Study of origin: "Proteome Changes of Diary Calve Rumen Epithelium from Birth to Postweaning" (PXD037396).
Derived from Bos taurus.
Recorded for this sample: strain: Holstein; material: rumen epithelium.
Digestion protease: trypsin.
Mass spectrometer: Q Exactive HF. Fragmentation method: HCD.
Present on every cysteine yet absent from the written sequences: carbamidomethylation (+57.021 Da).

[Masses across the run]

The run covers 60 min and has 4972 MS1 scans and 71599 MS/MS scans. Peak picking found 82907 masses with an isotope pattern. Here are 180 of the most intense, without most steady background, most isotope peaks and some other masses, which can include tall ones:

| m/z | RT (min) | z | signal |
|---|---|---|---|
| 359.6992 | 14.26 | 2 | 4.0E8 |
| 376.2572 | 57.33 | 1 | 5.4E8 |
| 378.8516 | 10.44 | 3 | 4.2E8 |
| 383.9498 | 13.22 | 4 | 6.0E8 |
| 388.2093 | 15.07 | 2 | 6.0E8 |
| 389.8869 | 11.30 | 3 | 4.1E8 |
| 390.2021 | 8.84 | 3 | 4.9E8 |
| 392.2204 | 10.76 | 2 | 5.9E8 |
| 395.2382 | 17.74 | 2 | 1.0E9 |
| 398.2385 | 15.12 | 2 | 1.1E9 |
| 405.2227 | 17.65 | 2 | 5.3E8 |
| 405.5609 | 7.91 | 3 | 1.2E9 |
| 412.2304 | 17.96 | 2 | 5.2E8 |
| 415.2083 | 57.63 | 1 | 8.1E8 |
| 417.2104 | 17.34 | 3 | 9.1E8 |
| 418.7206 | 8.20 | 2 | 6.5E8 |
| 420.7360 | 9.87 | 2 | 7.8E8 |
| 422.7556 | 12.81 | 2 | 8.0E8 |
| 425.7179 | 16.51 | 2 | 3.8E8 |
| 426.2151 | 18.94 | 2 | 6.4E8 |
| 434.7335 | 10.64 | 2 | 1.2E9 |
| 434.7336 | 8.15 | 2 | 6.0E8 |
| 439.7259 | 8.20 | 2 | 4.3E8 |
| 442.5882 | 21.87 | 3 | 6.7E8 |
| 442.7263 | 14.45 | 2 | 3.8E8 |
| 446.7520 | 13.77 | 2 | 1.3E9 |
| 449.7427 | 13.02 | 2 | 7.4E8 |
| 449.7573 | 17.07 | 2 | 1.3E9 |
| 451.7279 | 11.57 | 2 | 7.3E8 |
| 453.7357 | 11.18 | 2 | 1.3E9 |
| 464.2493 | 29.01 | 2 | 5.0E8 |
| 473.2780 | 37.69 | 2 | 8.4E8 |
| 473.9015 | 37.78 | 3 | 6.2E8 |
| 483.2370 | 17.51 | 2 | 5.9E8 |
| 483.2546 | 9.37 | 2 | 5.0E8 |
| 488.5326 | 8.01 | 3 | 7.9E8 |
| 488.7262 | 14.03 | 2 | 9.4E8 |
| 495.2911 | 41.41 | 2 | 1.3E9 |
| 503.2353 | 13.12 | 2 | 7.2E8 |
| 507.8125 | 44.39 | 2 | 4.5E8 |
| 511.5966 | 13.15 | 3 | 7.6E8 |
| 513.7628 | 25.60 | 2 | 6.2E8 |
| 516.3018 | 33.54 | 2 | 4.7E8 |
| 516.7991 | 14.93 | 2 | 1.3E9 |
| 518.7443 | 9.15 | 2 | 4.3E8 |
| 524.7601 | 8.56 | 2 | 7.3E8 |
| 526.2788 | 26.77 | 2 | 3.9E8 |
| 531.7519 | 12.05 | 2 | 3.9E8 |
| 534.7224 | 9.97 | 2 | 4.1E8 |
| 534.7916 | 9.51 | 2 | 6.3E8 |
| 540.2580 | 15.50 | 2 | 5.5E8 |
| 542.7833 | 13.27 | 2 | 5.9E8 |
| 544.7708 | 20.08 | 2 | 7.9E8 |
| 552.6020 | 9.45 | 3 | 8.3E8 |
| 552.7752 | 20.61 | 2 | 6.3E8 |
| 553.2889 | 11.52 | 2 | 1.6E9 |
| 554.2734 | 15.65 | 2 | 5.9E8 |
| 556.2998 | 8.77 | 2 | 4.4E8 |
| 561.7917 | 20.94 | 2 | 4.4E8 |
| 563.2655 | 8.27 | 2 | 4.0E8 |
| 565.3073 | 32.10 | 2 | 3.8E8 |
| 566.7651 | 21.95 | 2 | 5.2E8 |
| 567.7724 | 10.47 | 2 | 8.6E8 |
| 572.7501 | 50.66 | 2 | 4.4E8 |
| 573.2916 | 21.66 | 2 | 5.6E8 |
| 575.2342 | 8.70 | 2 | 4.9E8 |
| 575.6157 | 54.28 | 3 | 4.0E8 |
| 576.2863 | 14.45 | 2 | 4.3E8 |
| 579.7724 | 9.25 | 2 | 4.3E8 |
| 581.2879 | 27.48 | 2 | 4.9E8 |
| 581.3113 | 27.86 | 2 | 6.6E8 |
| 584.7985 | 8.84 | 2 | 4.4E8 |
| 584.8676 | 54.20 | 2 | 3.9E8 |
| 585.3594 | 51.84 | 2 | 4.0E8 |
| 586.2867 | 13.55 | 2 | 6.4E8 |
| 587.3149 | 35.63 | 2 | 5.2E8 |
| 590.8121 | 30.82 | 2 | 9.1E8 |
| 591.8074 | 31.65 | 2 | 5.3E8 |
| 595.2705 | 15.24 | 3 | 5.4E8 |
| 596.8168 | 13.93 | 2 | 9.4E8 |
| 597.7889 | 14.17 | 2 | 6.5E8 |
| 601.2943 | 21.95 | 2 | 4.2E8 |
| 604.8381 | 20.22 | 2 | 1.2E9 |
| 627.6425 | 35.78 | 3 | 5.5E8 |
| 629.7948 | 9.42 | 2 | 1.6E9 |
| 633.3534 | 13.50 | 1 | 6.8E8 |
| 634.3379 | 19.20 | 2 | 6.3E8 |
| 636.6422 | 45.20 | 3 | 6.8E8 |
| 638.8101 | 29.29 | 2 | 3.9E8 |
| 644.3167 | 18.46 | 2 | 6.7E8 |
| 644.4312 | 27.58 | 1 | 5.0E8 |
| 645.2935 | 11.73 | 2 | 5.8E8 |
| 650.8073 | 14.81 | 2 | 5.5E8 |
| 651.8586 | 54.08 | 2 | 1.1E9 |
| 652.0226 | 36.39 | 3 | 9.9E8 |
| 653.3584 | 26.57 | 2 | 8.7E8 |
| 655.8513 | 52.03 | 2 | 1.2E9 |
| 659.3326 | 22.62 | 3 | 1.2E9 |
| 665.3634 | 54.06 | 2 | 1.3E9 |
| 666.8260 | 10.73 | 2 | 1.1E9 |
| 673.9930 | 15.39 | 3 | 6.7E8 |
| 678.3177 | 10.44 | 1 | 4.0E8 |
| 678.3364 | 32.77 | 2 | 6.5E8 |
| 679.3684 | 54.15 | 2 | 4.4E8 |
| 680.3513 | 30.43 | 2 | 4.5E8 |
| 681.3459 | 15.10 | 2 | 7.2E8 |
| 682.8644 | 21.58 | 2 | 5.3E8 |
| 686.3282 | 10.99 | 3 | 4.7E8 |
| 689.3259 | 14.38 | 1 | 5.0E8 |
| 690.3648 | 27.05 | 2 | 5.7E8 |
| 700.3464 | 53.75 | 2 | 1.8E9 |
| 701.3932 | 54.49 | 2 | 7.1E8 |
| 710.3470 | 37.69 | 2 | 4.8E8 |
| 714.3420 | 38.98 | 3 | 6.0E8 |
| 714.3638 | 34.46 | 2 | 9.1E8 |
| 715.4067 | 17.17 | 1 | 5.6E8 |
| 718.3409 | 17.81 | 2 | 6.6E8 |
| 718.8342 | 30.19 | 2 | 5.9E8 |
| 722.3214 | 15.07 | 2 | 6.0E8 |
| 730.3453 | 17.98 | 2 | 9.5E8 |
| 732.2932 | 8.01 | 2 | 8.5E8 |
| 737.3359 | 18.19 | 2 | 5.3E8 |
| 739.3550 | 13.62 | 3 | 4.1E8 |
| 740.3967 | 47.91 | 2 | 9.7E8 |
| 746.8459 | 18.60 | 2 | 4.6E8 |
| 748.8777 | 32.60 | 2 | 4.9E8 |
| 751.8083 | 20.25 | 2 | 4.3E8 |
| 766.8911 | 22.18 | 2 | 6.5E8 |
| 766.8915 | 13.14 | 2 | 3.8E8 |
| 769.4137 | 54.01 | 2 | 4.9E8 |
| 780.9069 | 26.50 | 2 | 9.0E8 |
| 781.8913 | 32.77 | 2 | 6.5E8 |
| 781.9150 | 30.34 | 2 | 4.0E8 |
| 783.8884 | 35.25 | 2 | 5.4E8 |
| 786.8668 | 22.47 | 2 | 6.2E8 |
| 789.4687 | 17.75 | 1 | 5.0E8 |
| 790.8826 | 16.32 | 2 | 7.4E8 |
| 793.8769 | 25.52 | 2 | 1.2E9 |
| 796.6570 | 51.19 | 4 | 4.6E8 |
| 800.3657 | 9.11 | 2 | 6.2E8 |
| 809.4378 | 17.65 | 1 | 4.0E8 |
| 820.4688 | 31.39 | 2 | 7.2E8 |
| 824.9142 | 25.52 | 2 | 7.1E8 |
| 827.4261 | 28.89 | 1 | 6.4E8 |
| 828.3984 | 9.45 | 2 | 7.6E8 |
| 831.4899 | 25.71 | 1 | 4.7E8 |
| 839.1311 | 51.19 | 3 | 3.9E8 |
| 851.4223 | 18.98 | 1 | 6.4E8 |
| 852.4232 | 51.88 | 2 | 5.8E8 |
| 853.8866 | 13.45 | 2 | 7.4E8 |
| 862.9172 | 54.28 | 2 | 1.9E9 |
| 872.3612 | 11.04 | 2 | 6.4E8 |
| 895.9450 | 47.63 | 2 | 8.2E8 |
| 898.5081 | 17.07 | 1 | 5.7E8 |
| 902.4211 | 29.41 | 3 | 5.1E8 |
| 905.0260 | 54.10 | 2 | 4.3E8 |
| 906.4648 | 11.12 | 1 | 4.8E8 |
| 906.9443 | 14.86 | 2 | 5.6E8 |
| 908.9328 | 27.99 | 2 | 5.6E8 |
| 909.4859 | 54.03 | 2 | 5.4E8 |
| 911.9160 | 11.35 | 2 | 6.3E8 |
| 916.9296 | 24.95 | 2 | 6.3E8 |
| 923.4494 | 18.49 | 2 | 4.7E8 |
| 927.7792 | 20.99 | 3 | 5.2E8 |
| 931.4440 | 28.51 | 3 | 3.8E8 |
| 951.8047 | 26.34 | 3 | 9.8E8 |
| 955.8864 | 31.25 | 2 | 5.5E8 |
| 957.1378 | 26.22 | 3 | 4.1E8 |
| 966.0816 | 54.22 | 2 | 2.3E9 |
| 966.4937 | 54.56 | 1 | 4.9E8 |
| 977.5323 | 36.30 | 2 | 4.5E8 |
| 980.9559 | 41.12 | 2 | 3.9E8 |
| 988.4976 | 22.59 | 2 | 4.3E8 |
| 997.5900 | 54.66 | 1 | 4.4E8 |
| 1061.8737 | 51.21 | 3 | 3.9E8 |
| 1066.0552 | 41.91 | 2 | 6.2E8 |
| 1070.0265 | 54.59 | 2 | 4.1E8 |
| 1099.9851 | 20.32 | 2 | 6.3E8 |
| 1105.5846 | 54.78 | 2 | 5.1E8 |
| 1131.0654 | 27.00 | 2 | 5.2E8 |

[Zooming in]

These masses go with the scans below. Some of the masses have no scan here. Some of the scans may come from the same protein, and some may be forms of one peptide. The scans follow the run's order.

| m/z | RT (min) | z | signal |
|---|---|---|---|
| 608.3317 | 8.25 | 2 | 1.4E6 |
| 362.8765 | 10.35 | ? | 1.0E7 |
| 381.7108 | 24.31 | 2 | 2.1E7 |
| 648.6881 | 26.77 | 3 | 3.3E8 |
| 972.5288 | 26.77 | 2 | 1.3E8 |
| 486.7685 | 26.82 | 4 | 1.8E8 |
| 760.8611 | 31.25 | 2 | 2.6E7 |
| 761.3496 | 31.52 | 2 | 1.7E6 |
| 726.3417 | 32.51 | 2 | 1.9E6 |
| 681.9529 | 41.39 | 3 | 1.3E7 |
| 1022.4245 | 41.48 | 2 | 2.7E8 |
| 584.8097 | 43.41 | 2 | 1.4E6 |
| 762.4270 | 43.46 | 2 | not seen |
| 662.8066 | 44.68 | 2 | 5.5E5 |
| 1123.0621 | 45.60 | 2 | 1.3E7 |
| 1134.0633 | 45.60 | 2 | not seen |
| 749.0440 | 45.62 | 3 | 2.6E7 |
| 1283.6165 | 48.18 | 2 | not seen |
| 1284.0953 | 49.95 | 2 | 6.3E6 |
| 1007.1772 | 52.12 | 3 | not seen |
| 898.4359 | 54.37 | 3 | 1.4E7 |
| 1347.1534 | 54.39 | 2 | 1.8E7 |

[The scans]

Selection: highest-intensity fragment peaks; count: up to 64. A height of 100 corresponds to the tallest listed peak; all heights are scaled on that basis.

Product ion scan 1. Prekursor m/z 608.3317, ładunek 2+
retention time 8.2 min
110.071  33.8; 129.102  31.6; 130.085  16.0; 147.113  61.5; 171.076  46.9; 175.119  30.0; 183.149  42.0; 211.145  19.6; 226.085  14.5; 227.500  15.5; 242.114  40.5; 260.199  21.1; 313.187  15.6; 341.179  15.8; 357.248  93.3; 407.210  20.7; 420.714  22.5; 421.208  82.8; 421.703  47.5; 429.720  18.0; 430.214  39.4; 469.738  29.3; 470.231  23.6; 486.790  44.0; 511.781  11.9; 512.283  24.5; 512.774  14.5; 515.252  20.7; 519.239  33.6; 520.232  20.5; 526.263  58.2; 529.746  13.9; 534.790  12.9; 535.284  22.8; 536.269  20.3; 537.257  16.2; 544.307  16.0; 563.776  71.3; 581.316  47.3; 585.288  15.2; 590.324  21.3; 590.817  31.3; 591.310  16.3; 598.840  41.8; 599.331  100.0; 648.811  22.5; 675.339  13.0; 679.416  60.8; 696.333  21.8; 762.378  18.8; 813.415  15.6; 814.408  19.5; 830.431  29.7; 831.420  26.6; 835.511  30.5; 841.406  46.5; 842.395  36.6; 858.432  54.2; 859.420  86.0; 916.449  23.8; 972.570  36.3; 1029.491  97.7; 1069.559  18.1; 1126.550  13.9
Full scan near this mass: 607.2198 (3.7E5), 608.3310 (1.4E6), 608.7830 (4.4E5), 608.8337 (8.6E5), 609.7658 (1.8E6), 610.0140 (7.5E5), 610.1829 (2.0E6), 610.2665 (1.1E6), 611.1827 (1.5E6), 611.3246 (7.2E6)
Proposed sequence: QN(+0.98)HRPPQPLK
How sure: firm, 98%
From: a variant or close relative of Carbonic anhydrase 1 (CA1, Q1LZA1)
What each peak is: 110.07 is immonium H | 129.10 is y1-18 | 130.09 is y1-17 | 147.11 is y1 | 183.15 is PL-28 internal | 211.15 is PL internal | 226.09 is b2-18 | 260.20 is y2 | 357.25 is y3 | 421.21 is b7-18^2 | 421.70 is b7-17^2 | 430.21 is b7^2 | 469.74 is b8-18^2 | 470.23 is b8-17^2 | 486.79 is y8^2 | 519.24 is b4-18 | 520.23 is b4-17 | 535.28 is b9^2 | 537.26 is b4 | 544.31 is y9^2 | 599.33 is p-18^2 | 679.42 is y6 | 831.42 is a7 | 835.51 is y7 | 841.41 is b7-18 | 842.40 is b7-17 | 859.42 is b7 | 972.57 is y8 | 1069.56 is b9

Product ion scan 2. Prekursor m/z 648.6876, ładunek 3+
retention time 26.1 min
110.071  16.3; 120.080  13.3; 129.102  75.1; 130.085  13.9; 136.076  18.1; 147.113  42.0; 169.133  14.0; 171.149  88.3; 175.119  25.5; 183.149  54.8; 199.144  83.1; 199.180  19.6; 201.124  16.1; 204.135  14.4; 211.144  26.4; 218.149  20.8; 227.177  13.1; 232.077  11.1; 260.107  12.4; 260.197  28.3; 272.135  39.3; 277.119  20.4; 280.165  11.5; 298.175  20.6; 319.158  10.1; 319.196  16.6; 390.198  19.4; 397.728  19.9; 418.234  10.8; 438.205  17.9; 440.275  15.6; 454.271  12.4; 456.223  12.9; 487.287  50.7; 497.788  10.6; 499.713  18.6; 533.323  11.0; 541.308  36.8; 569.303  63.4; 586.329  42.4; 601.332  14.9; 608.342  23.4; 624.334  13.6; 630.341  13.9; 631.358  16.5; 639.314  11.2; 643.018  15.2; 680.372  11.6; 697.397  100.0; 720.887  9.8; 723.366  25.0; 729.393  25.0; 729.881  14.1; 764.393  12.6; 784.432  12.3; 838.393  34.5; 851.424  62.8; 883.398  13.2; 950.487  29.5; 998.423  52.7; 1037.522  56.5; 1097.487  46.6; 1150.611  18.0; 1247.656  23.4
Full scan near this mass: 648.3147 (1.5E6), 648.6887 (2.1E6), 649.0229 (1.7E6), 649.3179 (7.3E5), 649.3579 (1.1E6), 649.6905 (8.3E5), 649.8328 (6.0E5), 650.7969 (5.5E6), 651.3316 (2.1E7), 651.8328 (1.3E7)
Proposed sequence: RDPSLKPLSVSYNPATAK
How sure: firm, 99%
From: Carbonic anhydrase 1 (CA1, Q1LZA1)
What each peak is: 129.10 is y1-18 | 130.09 is y1-17 | 136.08 is immonium Y | 147.11 is y1 | 183.15 is PL-28 internal | 201.12 is y2-17 | 211.14 is PL internal | 218.15 is y2 | 272.14 is b2 | 280.17 is PSL-18 internal | 298.18 is PSL internal | 319.20 is y3 | 397.73 is b7^2 | 438.21 is b4-18 | 454.27 is b8^2 | 456.22 is b4 | 487.29 is y5 | 497.79 is b9^2 | 541.31 is a5 | 569.30 is b5 | 601.33 is y6 | 624.33 is y12^2 | 643.02 is p-17^3 | 680.37 is b6-17 | 697.40 is b6 | 720.89 is b13-17^2 | 729.39 is b13^2 | 764.39 is y7 | 851.42 is y8 | 950.49 is y9 | 1037.52 is y10 | 1150.61 is y11 | 1247.66 is y12

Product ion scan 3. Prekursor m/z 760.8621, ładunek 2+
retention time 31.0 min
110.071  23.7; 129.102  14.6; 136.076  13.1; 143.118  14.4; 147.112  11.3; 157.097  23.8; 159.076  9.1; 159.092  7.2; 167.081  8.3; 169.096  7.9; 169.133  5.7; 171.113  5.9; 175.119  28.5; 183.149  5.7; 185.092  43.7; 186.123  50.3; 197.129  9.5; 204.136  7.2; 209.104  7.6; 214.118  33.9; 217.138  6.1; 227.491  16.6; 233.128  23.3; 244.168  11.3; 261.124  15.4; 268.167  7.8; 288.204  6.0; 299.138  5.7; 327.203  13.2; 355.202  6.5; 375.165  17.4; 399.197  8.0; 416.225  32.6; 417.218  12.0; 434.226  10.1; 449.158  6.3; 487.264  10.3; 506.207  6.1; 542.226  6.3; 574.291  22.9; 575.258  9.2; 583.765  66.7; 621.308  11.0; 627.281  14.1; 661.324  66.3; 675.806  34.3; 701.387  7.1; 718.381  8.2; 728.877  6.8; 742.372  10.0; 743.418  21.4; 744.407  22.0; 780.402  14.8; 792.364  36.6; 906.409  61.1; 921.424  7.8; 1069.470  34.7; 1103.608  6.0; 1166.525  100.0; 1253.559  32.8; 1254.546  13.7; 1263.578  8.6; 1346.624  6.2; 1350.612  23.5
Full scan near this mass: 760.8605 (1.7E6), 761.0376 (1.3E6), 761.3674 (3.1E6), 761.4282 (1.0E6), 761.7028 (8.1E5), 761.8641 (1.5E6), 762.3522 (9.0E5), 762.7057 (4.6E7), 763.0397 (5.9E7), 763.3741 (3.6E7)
Proposed sequence: GLPSPYNMSSAPGSR
How sure: firm, 99%
From: Desmoplakin (DSP, E1BKT9)
What each peak is: 136.08 is immonium Y | 143.12 is a2 | 157.10 is PS-28 internal | 159.08 is SA internal | 167.08 is PS-18 internal | 169.10 is AP internal | 171.11 is b2 | 175.12 is y1 | 185.09 is PS internal | 233.13 is PY-28 internal | 261.12 is PY internal | 268.17 is b3 | 327.20 is a4 | 355.20 is b4 | 375.17 is PYN internal | 399.20 is y4-17 | 416.23 is y4 | 487.26 is y5 | 506.21 is PYNM internal | 574.29 is y6 | 575.26 is y11-17^2 | 583.77 is y11^2 | 627.28 is y12^2 | 661.32 is y7 | 675.81 is y13^2 | 792.36 is y8 | 906.41 is y9 | 1069.47 is y10 | 1166.53 is y11 | 1253.56 is y12 | 1346.62 is b14 | 1350.61 is y13

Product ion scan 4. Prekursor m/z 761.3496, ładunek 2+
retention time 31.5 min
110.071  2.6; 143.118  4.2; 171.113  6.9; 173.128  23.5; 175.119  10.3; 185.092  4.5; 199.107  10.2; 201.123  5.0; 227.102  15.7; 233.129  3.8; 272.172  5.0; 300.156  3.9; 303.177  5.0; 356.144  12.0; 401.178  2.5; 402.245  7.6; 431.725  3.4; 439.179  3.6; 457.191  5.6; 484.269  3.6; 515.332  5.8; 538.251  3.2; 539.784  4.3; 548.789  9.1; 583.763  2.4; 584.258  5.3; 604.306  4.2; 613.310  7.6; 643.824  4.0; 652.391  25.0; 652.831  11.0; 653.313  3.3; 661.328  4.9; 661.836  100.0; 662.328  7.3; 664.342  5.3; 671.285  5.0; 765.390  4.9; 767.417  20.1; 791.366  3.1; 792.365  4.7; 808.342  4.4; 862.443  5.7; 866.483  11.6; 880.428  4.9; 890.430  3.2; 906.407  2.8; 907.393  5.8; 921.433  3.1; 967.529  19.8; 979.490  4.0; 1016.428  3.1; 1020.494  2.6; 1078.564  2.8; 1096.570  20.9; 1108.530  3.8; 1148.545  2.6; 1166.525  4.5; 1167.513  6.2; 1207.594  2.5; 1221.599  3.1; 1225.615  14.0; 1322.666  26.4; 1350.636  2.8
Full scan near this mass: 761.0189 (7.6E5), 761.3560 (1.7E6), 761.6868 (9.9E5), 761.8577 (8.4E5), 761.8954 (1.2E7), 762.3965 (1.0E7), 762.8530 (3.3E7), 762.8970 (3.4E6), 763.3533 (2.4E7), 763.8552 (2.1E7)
Compared with scan 3, this peptide measures about 0.97 Da heavier. Recurring here: that scan's b2, y1, y7 and y8. Shifted by that mass, divided by the ion's charge: that scan's y9 to 907.39, y11 to 1167.51, y11^2 to 584.26.
Proposed sequence: GLPSPYN(+0.98)MSSAPGSR
How sure: fair, 80%
From: Desmoplakin (DSP, E1BKT9), if the peptide is right
What each peak is: 143.12 is a2 | 171.11 is b2 | 175.12 is y1 | 584.26 is y11^2 | 661.33 is y7 | 792.37 is y8 | 907.39 is y9 | 1167.51 is y11

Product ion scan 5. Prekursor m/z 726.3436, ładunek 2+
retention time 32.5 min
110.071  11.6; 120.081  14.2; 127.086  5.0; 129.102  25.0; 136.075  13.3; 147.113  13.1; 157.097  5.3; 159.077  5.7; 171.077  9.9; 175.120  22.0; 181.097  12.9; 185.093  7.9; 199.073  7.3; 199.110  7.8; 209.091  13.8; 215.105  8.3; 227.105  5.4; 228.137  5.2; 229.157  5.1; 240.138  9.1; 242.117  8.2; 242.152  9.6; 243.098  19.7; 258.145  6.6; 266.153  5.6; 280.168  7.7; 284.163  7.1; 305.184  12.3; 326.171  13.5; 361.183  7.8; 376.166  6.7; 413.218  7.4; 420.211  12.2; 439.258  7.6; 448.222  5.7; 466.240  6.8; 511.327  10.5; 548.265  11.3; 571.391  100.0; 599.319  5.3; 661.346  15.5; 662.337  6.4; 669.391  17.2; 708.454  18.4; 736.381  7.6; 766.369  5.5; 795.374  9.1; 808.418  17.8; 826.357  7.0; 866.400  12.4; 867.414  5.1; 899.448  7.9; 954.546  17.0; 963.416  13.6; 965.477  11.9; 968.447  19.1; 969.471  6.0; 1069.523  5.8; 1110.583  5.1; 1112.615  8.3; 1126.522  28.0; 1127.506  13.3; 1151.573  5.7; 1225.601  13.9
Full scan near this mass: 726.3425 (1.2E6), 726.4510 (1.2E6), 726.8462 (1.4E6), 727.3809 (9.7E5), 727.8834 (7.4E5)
Proposed sequence: EPVGTCFLQDGTK
How sure: firm, 99%
From: Integrin alpha-V (ITGAV, P80746)
What each peak is: 120.08 is immonium F | 129.10 is y1-18 | 147.11 is y1 | 199.11 is a2 | 209.09 is b2-18 | 227.11 is b2 | 258.15 is VGT internal | 305.18 is y3 | 326.17 is b3 | 420.21 is y4 | 548.27 is y5 | 661.35 is y6 | 808.42 is y7 | 968.45 is y8 | 1126.52 is y10 | 1225.60 is y11

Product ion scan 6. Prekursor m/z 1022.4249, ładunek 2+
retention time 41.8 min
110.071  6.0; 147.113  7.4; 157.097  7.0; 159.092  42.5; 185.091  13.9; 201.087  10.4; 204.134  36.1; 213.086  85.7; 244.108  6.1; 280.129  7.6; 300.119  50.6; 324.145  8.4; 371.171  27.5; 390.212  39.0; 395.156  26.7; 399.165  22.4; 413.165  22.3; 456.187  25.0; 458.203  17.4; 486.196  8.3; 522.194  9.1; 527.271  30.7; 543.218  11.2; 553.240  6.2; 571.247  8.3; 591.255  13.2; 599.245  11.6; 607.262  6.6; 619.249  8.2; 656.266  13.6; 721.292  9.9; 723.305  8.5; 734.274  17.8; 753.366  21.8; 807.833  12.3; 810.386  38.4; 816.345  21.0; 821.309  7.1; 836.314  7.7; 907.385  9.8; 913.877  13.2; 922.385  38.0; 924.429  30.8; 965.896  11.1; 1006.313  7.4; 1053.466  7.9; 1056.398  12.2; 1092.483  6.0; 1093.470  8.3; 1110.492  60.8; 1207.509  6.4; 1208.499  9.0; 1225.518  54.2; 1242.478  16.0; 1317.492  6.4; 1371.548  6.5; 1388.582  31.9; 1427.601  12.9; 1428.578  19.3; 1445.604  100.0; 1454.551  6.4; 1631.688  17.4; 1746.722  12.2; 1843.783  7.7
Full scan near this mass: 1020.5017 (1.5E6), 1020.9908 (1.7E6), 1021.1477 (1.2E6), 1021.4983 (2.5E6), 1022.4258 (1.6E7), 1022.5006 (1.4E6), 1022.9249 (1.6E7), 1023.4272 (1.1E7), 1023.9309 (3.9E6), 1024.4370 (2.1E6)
Proposed sequence: (+42.01)-ASPDWGYDGENGPEHWGK
How sure: firm, 99%
From: Carbonic anhydrase 1 (CA1, Q1LZA1)
What each peak is: 110.07 is immonium H | 147.11 is y1 | 157.10 is SP-28 internal | 159.09 is immonium W | 185.09 is SP internal | 201.09 is b2 | 204.13 is y2 | 213.09 is PD internal | 244.11 is WG internal | 280.13 is b3-18 | 300.12 is SPD internal | 324.15 is HW internal | 390.21 is y3 | 395.16 is b4-18 | 399.17 is PDW internal | 413.17 is b4 | 456.19 is PDWG internal | 486.20 is SPDW internal | 522.19 is DWGY internal | 527.27 is y4 | 571.25 is a5 | 599.25 is b5 | 607.26 is PEHWG internal | 619.25 is PDWGY internal | 656.27 is b6 | 723.31 is y13^2 | 734.27 is PDWGYD internal | 753.37 is y6 | 807.83 is y14-17^2 | 810.39 is y7 | 816.35 is y14^2 | 913.88 is y16-17^2 | 922.39 is y16^2 | 924.43 is y8 | 965.90 is y17^2 | 1053.47 is y9 | 1092.48 is y10-18 | 1093.47 is y10-17 | 1110.49 is y10 | 1207.51 is y11-18 | 1208.50 is y11-17 | 1225.52 is y11 | 1371.55 is y12-17 | 1388.58 is y12 | 1427.60 is y13-18 | 1428.58 is y13-17 | 1445.60 is y13 | 1631.69 is y14 | 1746.72 is y15

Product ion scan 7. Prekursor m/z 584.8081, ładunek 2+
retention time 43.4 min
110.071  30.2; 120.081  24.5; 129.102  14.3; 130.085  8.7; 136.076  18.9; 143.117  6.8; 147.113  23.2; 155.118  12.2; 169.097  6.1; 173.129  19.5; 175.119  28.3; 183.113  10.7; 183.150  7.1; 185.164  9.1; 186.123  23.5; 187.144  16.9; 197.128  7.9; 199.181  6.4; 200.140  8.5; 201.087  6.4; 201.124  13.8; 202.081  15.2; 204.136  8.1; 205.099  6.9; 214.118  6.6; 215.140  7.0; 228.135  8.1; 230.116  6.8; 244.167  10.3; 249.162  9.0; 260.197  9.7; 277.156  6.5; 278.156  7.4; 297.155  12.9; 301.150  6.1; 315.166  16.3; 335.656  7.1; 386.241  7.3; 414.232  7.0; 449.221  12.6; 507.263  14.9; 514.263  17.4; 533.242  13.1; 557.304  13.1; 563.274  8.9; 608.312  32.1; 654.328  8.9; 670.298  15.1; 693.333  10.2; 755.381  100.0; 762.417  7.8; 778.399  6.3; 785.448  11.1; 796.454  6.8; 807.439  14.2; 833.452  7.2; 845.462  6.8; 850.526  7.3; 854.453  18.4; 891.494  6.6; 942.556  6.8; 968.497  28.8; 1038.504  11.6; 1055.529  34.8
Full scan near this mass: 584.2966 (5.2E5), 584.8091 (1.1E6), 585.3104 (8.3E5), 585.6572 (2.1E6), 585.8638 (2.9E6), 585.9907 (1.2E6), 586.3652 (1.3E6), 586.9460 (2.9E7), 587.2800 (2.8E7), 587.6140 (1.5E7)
Proposed sequence: ISNVFTNAFR
How sure: firm, 99%
From: Myeloperoxidase (MPO, A6QPT4)
What each peak is: 120.08 is immonium F | 173.13 is a2 | 175.12 is y1 | 183.11 is b2-18 | 186.12 is NV-28 internal | 201.12 is b2 | 202.08 is SN internal | 214.12 is NV internal | 297.16 is b3-18 | 301.15 is SNV internal | 315.17 is b3 | 386.24 is a4 | 414.23 is b4 | 507.26 is y4 | 608.31 is y5 | 755.38 is y6 | 854.45 is y7 | 968.50 is y8 | 1038.50 is y9-17 | 1055.53 is y9

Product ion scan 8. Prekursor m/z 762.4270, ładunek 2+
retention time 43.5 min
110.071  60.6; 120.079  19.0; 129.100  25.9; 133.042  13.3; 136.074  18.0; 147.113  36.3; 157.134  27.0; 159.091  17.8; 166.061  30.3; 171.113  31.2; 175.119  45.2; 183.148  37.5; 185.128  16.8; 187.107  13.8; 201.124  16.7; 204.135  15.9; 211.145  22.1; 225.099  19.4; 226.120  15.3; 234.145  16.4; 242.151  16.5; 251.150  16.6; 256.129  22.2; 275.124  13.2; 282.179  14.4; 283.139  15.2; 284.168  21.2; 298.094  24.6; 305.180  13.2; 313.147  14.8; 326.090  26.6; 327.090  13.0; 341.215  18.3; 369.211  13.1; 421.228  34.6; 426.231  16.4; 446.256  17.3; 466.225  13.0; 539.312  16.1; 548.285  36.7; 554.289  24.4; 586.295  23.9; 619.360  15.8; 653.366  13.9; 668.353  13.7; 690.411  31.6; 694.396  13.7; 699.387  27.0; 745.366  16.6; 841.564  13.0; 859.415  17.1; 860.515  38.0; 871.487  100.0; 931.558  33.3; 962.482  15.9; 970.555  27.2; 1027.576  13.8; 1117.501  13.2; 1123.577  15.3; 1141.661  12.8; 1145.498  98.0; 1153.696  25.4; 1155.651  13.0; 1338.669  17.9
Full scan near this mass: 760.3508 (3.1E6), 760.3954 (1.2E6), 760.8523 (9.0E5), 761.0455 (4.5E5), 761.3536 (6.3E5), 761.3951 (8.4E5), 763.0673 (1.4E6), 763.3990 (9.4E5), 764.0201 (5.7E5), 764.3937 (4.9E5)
Proposed sequence: PTGLNAVPSQILEGK
How sure: firm, 99%
From: Integrin alpha-V (ITGAV, P80746)
What each peak is: 129.10 is y1-18 | 147.11 is y1 | 171.11 is a2 | 187.11 is y2-17 | 204.14 is y2 | 256.13 is b3 | 369.21 is b4 | 426.23 is PSQI internal | 446.26 is y4 | 466.23 is b5-17 | 554.29 is b6 | 653.37 is b7 | 871.49 is y8 | 970.56 is y9 | 1155.65 is y11

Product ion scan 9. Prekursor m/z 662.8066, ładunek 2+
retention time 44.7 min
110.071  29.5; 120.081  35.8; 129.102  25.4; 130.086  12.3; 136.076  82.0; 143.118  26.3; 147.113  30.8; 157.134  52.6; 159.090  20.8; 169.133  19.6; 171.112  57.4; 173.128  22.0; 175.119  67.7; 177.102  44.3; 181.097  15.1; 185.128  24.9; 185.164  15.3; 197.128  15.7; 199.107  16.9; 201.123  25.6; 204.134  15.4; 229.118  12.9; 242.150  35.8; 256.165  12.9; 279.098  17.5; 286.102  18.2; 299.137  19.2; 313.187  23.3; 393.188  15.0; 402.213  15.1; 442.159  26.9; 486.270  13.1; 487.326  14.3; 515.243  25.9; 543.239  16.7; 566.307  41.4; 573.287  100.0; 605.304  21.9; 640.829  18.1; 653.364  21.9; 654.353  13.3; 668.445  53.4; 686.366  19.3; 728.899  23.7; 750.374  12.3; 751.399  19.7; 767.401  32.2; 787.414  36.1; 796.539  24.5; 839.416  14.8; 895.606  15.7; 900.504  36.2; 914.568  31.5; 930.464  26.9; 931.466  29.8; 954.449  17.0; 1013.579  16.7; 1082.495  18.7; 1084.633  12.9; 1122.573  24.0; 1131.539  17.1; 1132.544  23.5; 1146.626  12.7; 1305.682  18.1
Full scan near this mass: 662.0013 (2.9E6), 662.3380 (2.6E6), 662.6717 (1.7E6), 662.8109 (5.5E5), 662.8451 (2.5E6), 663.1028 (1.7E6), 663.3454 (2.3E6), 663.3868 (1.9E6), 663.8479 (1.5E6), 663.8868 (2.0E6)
Proposed sequence: NQQDCIPFFR
How sure: good, 90%
From: Myeloperoxidase (MPO, A6QPT4)
What each peak is: 120.08 is immonium F | 175.12 is y1 | 566.31 is y4 | 839.42 is y6 | 954.45 is y7 | 1082.50 is y8
Probable co-eluting peptide: AVAALLTIPEAEK, 2+, precursor 663.39. Ions: 147.11 is y1 | 171.11 is b2 | 242.15 is b3 | 313.19 is b4 | 573.29 is y5 | 686.37 is y6 | 787.41 is y7 | 900.50 is y8 | 1013.58 is y9

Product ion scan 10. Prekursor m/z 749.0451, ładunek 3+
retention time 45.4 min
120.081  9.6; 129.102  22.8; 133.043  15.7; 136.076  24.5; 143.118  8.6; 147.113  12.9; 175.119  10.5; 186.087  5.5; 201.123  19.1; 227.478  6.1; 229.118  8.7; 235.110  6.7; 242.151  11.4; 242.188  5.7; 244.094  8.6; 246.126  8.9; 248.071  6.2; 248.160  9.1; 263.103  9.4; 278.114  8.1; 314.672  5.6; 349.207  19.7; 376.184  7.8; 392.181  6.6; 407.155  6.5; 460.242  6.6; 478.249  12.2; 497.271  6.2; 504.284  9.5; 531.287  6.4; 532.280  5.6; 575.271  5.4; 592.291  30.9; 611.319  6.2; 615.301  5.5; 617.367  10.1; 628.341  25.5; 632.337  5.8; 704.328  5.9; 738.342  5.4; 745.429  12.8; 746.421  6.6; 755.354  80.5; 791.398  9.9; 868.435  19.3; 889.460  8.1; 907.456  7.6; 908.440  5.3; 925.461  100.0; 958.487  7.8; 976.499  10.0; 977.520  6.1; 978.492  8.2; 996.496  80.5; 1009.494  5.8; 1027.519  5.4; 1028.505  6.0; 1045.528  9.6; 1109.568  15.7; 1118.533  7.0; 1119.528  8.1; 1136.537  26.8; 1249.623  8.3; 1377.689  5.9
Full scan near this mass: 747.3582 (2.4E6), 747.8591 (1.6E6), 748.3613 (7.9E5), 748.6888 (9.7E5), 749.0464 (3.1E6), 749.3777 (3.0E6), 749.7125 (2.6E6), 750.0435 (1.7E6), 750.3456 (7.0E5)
Proposed sequence: IKDFLQGSSCIAGIYNETTK
How sure: firm, 99%
From: Desmoplakin (DSP, E1BKT9)
What each peak is: 120.08 is immonium F | 129.10 is y1-18 | 133.04 is immonium C(cam) | 136.08 is immonium Y | 147.11 is y1 | 186.09 is QG internal | 242.15 is LQ internal | 242.19 is b2 | 244.09 is NE internal | 248.07 is SC internal | 248.16 is y2 | 263.10 is DF internal | 278.11 is YN internal | 349.21 is y3 | 376.18 is DFL internal | 407.16 is YNE internal | 460.24 is y4-18 | 478.25 is y4 | 504.28 is b4 | 575.27 is y5-17 | 592.29 is y5 | 617.37 is b5 | 738.34 is y6-17 | 745.43 is b6 | 755.35 is y6 | 868.44 is y7 | 889.46 is b8 | 907.46 is y8-18 | 908.44 is y8-17 | 925.46 is y8 | 958.49 is b9-18 | 976.50 is b9 | 978.49 is y9-18 | 996.50 is y9 | 1109.57 is y10 | 1118.53 is b10-18 | 1119.53 is b10-17 | 1136.54 is b10 | 1249.62 is b11 | 1377.69 is b13

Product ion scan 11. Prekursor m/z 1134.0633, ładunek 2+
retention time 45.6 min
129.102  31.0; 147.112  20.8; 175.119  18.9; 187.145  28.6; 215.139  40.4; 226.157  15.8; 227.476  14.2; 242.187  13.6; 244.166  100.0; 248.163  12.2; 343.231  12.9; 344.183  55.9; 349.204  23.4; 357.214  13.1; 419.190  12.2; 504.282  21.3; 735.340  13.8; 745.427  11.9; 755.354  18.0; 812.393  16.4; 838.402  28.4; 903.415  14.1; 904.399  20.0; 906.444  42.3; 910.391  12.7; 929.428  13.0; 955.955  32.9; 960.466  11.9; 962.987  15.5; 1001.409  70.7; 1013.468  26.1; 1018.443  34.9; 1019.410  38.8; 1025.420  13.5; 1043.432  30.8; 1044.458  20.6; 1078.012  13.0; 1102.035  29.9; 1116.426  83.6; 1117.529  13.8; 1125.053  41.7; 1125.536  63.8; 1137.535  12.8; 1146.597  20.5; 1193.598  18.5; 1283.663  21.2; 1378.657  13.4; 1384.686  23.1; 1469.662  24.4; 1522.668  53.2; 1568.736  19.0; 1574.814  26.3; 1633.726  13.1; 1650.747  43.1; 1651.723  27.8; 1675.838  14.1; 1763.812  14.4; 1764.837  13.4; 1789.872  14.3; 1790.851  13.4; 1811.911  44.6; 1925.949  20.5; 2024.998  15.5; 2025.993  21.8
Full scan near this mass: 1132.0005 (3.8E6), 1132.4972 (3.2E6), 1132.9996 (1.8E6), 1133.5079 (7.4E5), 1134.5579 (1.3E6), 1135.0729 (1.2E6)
Proposed sequence: unidentified

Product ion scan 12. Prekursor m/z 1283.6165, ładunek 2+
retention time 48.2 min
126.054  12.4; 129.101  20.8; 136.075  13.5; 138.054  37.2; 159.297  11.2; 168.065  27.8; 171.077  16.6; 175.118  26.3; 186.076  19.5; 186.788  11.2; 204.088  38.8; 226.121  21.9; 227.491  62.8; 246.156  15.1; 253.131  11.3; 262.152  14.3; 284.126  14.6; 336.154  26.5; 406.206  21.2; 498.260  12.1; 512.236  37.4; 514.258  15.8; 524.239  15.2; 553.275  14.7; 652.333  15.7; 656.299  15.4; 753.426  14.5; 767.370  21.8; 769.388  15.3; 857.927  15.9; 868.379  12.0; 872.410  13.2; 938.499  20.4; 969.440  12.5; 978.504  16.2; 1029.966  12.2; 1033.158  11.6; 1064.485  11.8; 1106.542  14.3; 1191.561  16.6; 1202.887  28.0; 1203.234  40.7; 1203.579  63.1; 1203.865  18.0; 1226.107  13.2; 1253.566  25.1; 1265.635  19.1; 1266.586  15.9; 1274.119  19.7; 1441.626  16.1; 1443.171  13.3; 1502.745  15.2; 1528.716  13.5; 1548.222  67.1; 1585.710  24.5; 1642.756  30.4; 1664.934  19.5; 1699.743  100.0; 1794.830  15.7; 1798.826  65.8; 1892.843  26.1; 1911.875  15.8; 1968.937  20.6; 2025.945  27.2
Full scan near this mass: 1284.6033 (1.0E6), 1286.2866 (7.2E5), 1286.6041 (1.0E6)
Proposed sequence: NGVGGGVGGIVGGGSSTGGGLSDDVFGSSR
How sure: firm, 99%
From: Desmoplakin (DSP, E1BKT9)
What each peak is: 175.12 is y1 | 253.13 is b3-18 | 262.15 is y2 | 406.21 is y4 | 524.24 is b7-17 | 553.28 is y5 | 652.33 is y6 | 767.37 is y7 | 969.44 is y9 | 1064.49 is y10-18 | 1253.57 is y13 | 1528.72 is y16 | 1585.71 is y17 | 1642.76 is y18 | 1699.74 is y19 | 1798.83 is y20 | 1911.88 is y21 | 1968.94 is y22 | 2025.95 is y23

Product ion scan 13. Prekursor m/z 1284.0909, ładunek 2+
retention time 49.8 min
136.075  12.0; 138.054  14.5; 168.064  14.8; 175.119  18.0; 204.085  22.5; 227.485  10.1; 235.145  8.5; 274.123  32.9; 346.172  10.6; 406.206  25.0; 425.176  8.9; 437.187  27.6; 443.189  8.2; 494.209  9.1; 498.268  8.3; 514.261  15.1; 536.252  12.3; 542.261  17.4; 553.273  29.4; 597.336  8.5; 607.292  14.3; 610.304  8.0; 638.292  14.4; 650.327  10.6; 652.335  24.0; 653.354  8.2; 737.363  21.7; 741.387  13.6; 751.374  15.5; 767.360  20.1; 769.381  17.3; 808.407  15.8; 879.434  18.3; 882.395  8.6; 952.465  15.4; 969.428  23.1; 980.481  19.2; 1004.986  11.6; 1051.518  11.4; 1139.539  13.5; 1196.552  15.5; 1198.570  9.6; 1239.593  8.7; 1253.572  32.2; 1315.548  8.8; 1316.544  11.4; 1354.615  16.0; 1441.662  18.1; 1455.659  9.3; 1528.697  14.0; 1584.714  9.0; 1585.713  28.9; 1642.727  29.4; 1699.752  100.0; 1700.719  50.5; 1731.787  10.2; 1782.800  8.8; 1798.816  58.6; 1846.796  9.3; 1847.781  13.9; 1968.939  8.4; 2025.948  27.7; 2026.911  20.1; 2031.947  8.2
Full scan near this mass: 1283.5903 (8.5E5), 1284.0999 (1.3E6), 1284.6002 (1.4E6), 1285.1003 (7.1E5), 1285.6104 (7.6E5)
Against scan 12, the neutral mass is about 0.95 Da heavier. Shared peaks include scan 12's y13, y16, y17, y18, y19, y20, y22 and y23.
Proposed sequence: N(+0.98)GVGGGVGGIVGGGSSTGGGLSDDVFGSSR
How sure: good, 90%
From: Desmoplakin (DSP, E1BKT9)
What each peak is: 175.12 is y1 | 406.21 is y4 | 425.18 is b6-18 | 443.19 is b6 | 514.26 is a7 | 536.25 is y5-17 | 542.26 is b7 | 553.27 is y5 | 638.29 is b9-18 | 652.34 is y6 | 741.39 is a10 | 751.37 is b10-18 | 767.36 is y7 | 769.38 is b10 | 882.40 is y8 | 969.43 is y9 | 1139.54 is y11 | 1196.55 is y12 | 1253.57 is y13 | 1354.62 is y14 | 1441.66 is y15 | 1528.70 is y16 | 1585.71 is y17 | 1642.73 is y18 | 1699.75 is y19 | 1782.80 is b23-18 | 1798.82 is y20 | 1968.94 is y22 | 2025.95 is y23

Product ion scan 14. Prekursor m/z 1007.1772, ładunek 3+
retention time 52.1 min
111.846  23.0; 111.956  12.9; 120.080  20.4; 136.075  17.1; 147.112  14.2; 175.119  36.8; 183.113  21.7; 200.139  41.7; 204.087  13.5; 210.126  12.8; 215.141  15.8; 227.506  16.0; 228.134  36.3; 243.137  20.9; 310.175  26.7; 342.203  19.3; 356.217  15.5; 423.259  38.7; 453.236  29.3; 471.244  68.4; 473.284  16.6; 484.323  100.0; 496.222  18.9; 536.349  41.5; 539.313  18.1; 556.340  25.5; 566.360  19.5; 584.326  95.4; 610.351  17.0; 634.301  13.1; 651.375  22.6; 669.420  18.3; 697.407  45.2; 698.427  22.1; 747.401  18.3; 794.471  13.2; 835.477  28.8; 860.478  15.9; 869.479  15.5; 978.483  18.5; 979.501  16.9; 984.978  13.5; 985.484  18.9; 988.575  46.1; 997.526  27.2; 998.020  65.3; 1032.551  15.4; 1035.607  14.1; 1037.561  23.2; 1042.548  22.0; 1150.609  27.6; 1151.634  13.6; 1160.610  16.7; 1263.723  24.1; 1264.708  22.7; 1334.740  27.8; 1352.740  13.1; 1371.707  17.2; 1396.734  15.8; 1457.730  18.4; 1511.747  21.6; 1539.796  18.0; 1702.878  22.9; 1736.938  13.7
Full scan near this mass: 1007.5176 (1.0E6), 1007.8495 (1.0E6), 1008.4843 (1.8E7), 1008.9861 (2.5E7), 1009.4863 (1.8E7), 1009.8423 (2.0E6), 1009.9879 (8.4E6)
Proposed sequence: QVVSASYNSPIGLYSTSNIQDALHGQLR selected as M+1
How sure: speculative, 30%
Alternatives: QVVSASYN(+0.98)SPIGLYSTSNIQDALHGQLR (speculative, 15%)
Either deamidation, or the instrument picked a heavier isotope.
From: PDZ and LIM domain protein 3 (PDLIM3, Q3SYZ8), if the peptide is right
What each peak is (best match): 136.08 is immonium Y | 175.12 is y1 | 200.14 is a2 | 210.13 is b2-18 | 228.13 is b2 | 310.18 is b3-17 | 473.28 is y4 | 610.35 is y5 | 794.47 is y7 | 1037.56 is y9 | 1264.71 is y11 | 1539.80 is y14 | 1702.88 is y15

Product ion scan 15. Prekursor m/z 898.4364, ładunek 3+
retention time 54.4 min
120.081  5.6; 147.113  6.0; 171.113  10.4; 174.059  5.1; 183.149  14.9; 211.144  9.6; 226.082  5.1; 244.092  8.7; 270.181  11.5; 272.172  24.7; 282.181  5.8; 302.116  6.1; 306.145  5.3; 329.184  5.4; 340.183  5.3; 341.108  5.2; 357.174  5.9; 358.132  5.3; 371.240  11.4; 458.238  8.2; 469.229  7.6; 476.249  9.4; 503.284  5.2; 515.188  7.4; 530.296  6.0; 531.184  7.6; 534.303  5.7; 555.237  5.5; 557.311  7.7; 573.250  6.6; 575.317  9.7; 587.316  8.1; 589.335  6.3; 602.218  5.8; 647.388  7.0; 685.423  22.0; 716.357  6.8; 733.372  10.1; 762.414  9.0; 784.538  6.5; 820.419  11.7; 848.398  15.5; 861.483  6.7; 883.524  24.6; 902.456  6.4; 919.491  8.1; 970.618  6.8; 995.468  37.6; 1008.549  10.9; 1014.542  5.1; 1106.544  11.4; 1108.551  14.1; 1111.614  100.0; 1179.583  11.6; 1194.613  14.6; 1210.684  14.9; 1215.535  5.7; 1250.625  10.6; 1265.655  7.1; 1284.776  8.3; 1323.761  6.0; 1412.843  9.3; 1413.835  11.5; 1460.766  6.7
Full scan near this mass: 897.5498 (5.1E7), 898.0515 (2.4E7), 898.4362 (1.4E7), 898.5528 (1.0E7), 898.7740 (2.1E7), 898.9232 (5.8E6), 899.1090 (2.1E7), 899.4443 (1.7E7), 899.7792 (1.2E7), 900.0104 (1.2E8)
Proposed sequence: SSSLSEPLEESSPIAAIFDTENLEK
How sure: good, 90%
From: Desmoplakin (DSP, E1BKT9)
What each peak is: 120.08 is immonium F | 147.11 is y1 | 244.09 is b3-18 | 282.18 is PIA internal | 357.17 is b4-18 | 469.23 is EPLE internal | 503.28 is y4 | 573.25 is b6-18 | 733.37 is y6 | 848.40 is y7 | 995.47 is y8 | 1108.55 is y9 | 1179.58 is y10 | 1215.54 is b12-18 | 1250.63 is y11 | 1460.77 is y13

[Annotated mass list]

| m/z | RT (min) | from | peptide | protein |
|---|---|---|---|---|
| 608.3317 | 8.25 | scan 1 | QN(+0.98)HRPPQPLK | a variant or close relative of CA1 |
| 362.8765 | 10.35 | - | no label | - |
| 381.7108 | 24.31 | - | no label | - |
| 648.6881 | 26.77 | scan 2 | RDPSLKPLSVSYNPATAK | CA1 |
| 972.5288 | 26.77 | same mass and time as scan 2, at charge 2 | RDPSLKPLSVSYNPATAK | CA1 |
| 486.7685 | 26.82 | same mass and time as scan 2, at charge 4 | RDPSLKPLSVSYNPATAK | CA1 |
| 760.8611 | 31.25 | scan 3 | GLPSPYNMSSAPGSR | DSP |
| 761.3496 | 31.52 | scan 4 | GLPSPYN(+0.98)MSSAPGSR (uncertain) | DSP, if the peptide is right |
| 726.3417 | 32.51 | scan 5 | EPVGTCFLQDGTK | ITGAV |
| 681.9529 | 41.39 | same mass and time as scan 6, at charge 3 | (+42.01)-ASPDWGYDGENGPEHWGK | CA1 |
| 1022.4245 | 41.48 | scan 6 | (+42.01)-ASPDWGYDGENGPEHWGK | CA1 |
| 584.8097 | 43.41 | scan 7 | ISNVFTNAFR | MPO |
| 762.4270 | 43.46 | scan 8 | PTGLNAVPSQILEGK | ITGAV |
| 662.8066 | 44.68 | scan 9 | NQQDCIPFFR | MPO |
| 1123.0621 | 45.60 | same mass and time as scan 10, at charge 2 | IKDFLQGSSCIAGIYNETTK | DSP |
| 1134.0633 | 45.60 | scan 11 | no label | - |
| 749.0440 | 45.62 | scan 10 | IKDFLQGSSCIAGIYNETTK | DSP |
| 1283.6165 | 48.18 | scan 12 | NGVGGGVGGIVGGGSSTGGGLSDDVFGSSR | DSP |
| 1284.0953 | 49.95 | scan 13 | N(+0.98)GVGGGVGGIVGGGSSTGGGLSDDVFGSSR | DSP |
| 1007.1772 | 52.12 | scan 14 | QVVSASYNSPIGLYSTSNIQDALHGQLR selected as M+1 (only a guess) | PDLIM3, if the peptide is right |
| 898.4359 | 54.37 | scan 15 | SSSLSEPLEESSPIAAIFDTENLEK | DSP |
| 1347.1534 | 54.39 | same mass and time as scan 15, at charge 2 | SSSLSEPLEESSPIAAIFDTENLEK | DSP |

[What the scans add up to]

- Scans 1, 2 and 6: 3 peptides of Carbonic anhydrase 1 (CA1, Q1LZA1) or of its close relatives.
- Scans 3, 10, 12, 13 and 15: 4 peptides of Desmoplakin (DSP, E1BKT9). These scans cover residues 2260-2279, 2575-2604, 2624-2648 and 2830-2844 of its 2889 residues. Scan 4 may belong here too.
- Scans 5 and 8: 2 peptides of Integrin alpha-V (ITGAV, P80746). These scans cover residues 153-165 and 410-424 of its 1048 residues.
- Scans 7 and 9: 2 peptides of Myeloperoxidase (MPO, A6QPT4). These scans cover residues 279-288 and 464-473 of its 719 residues.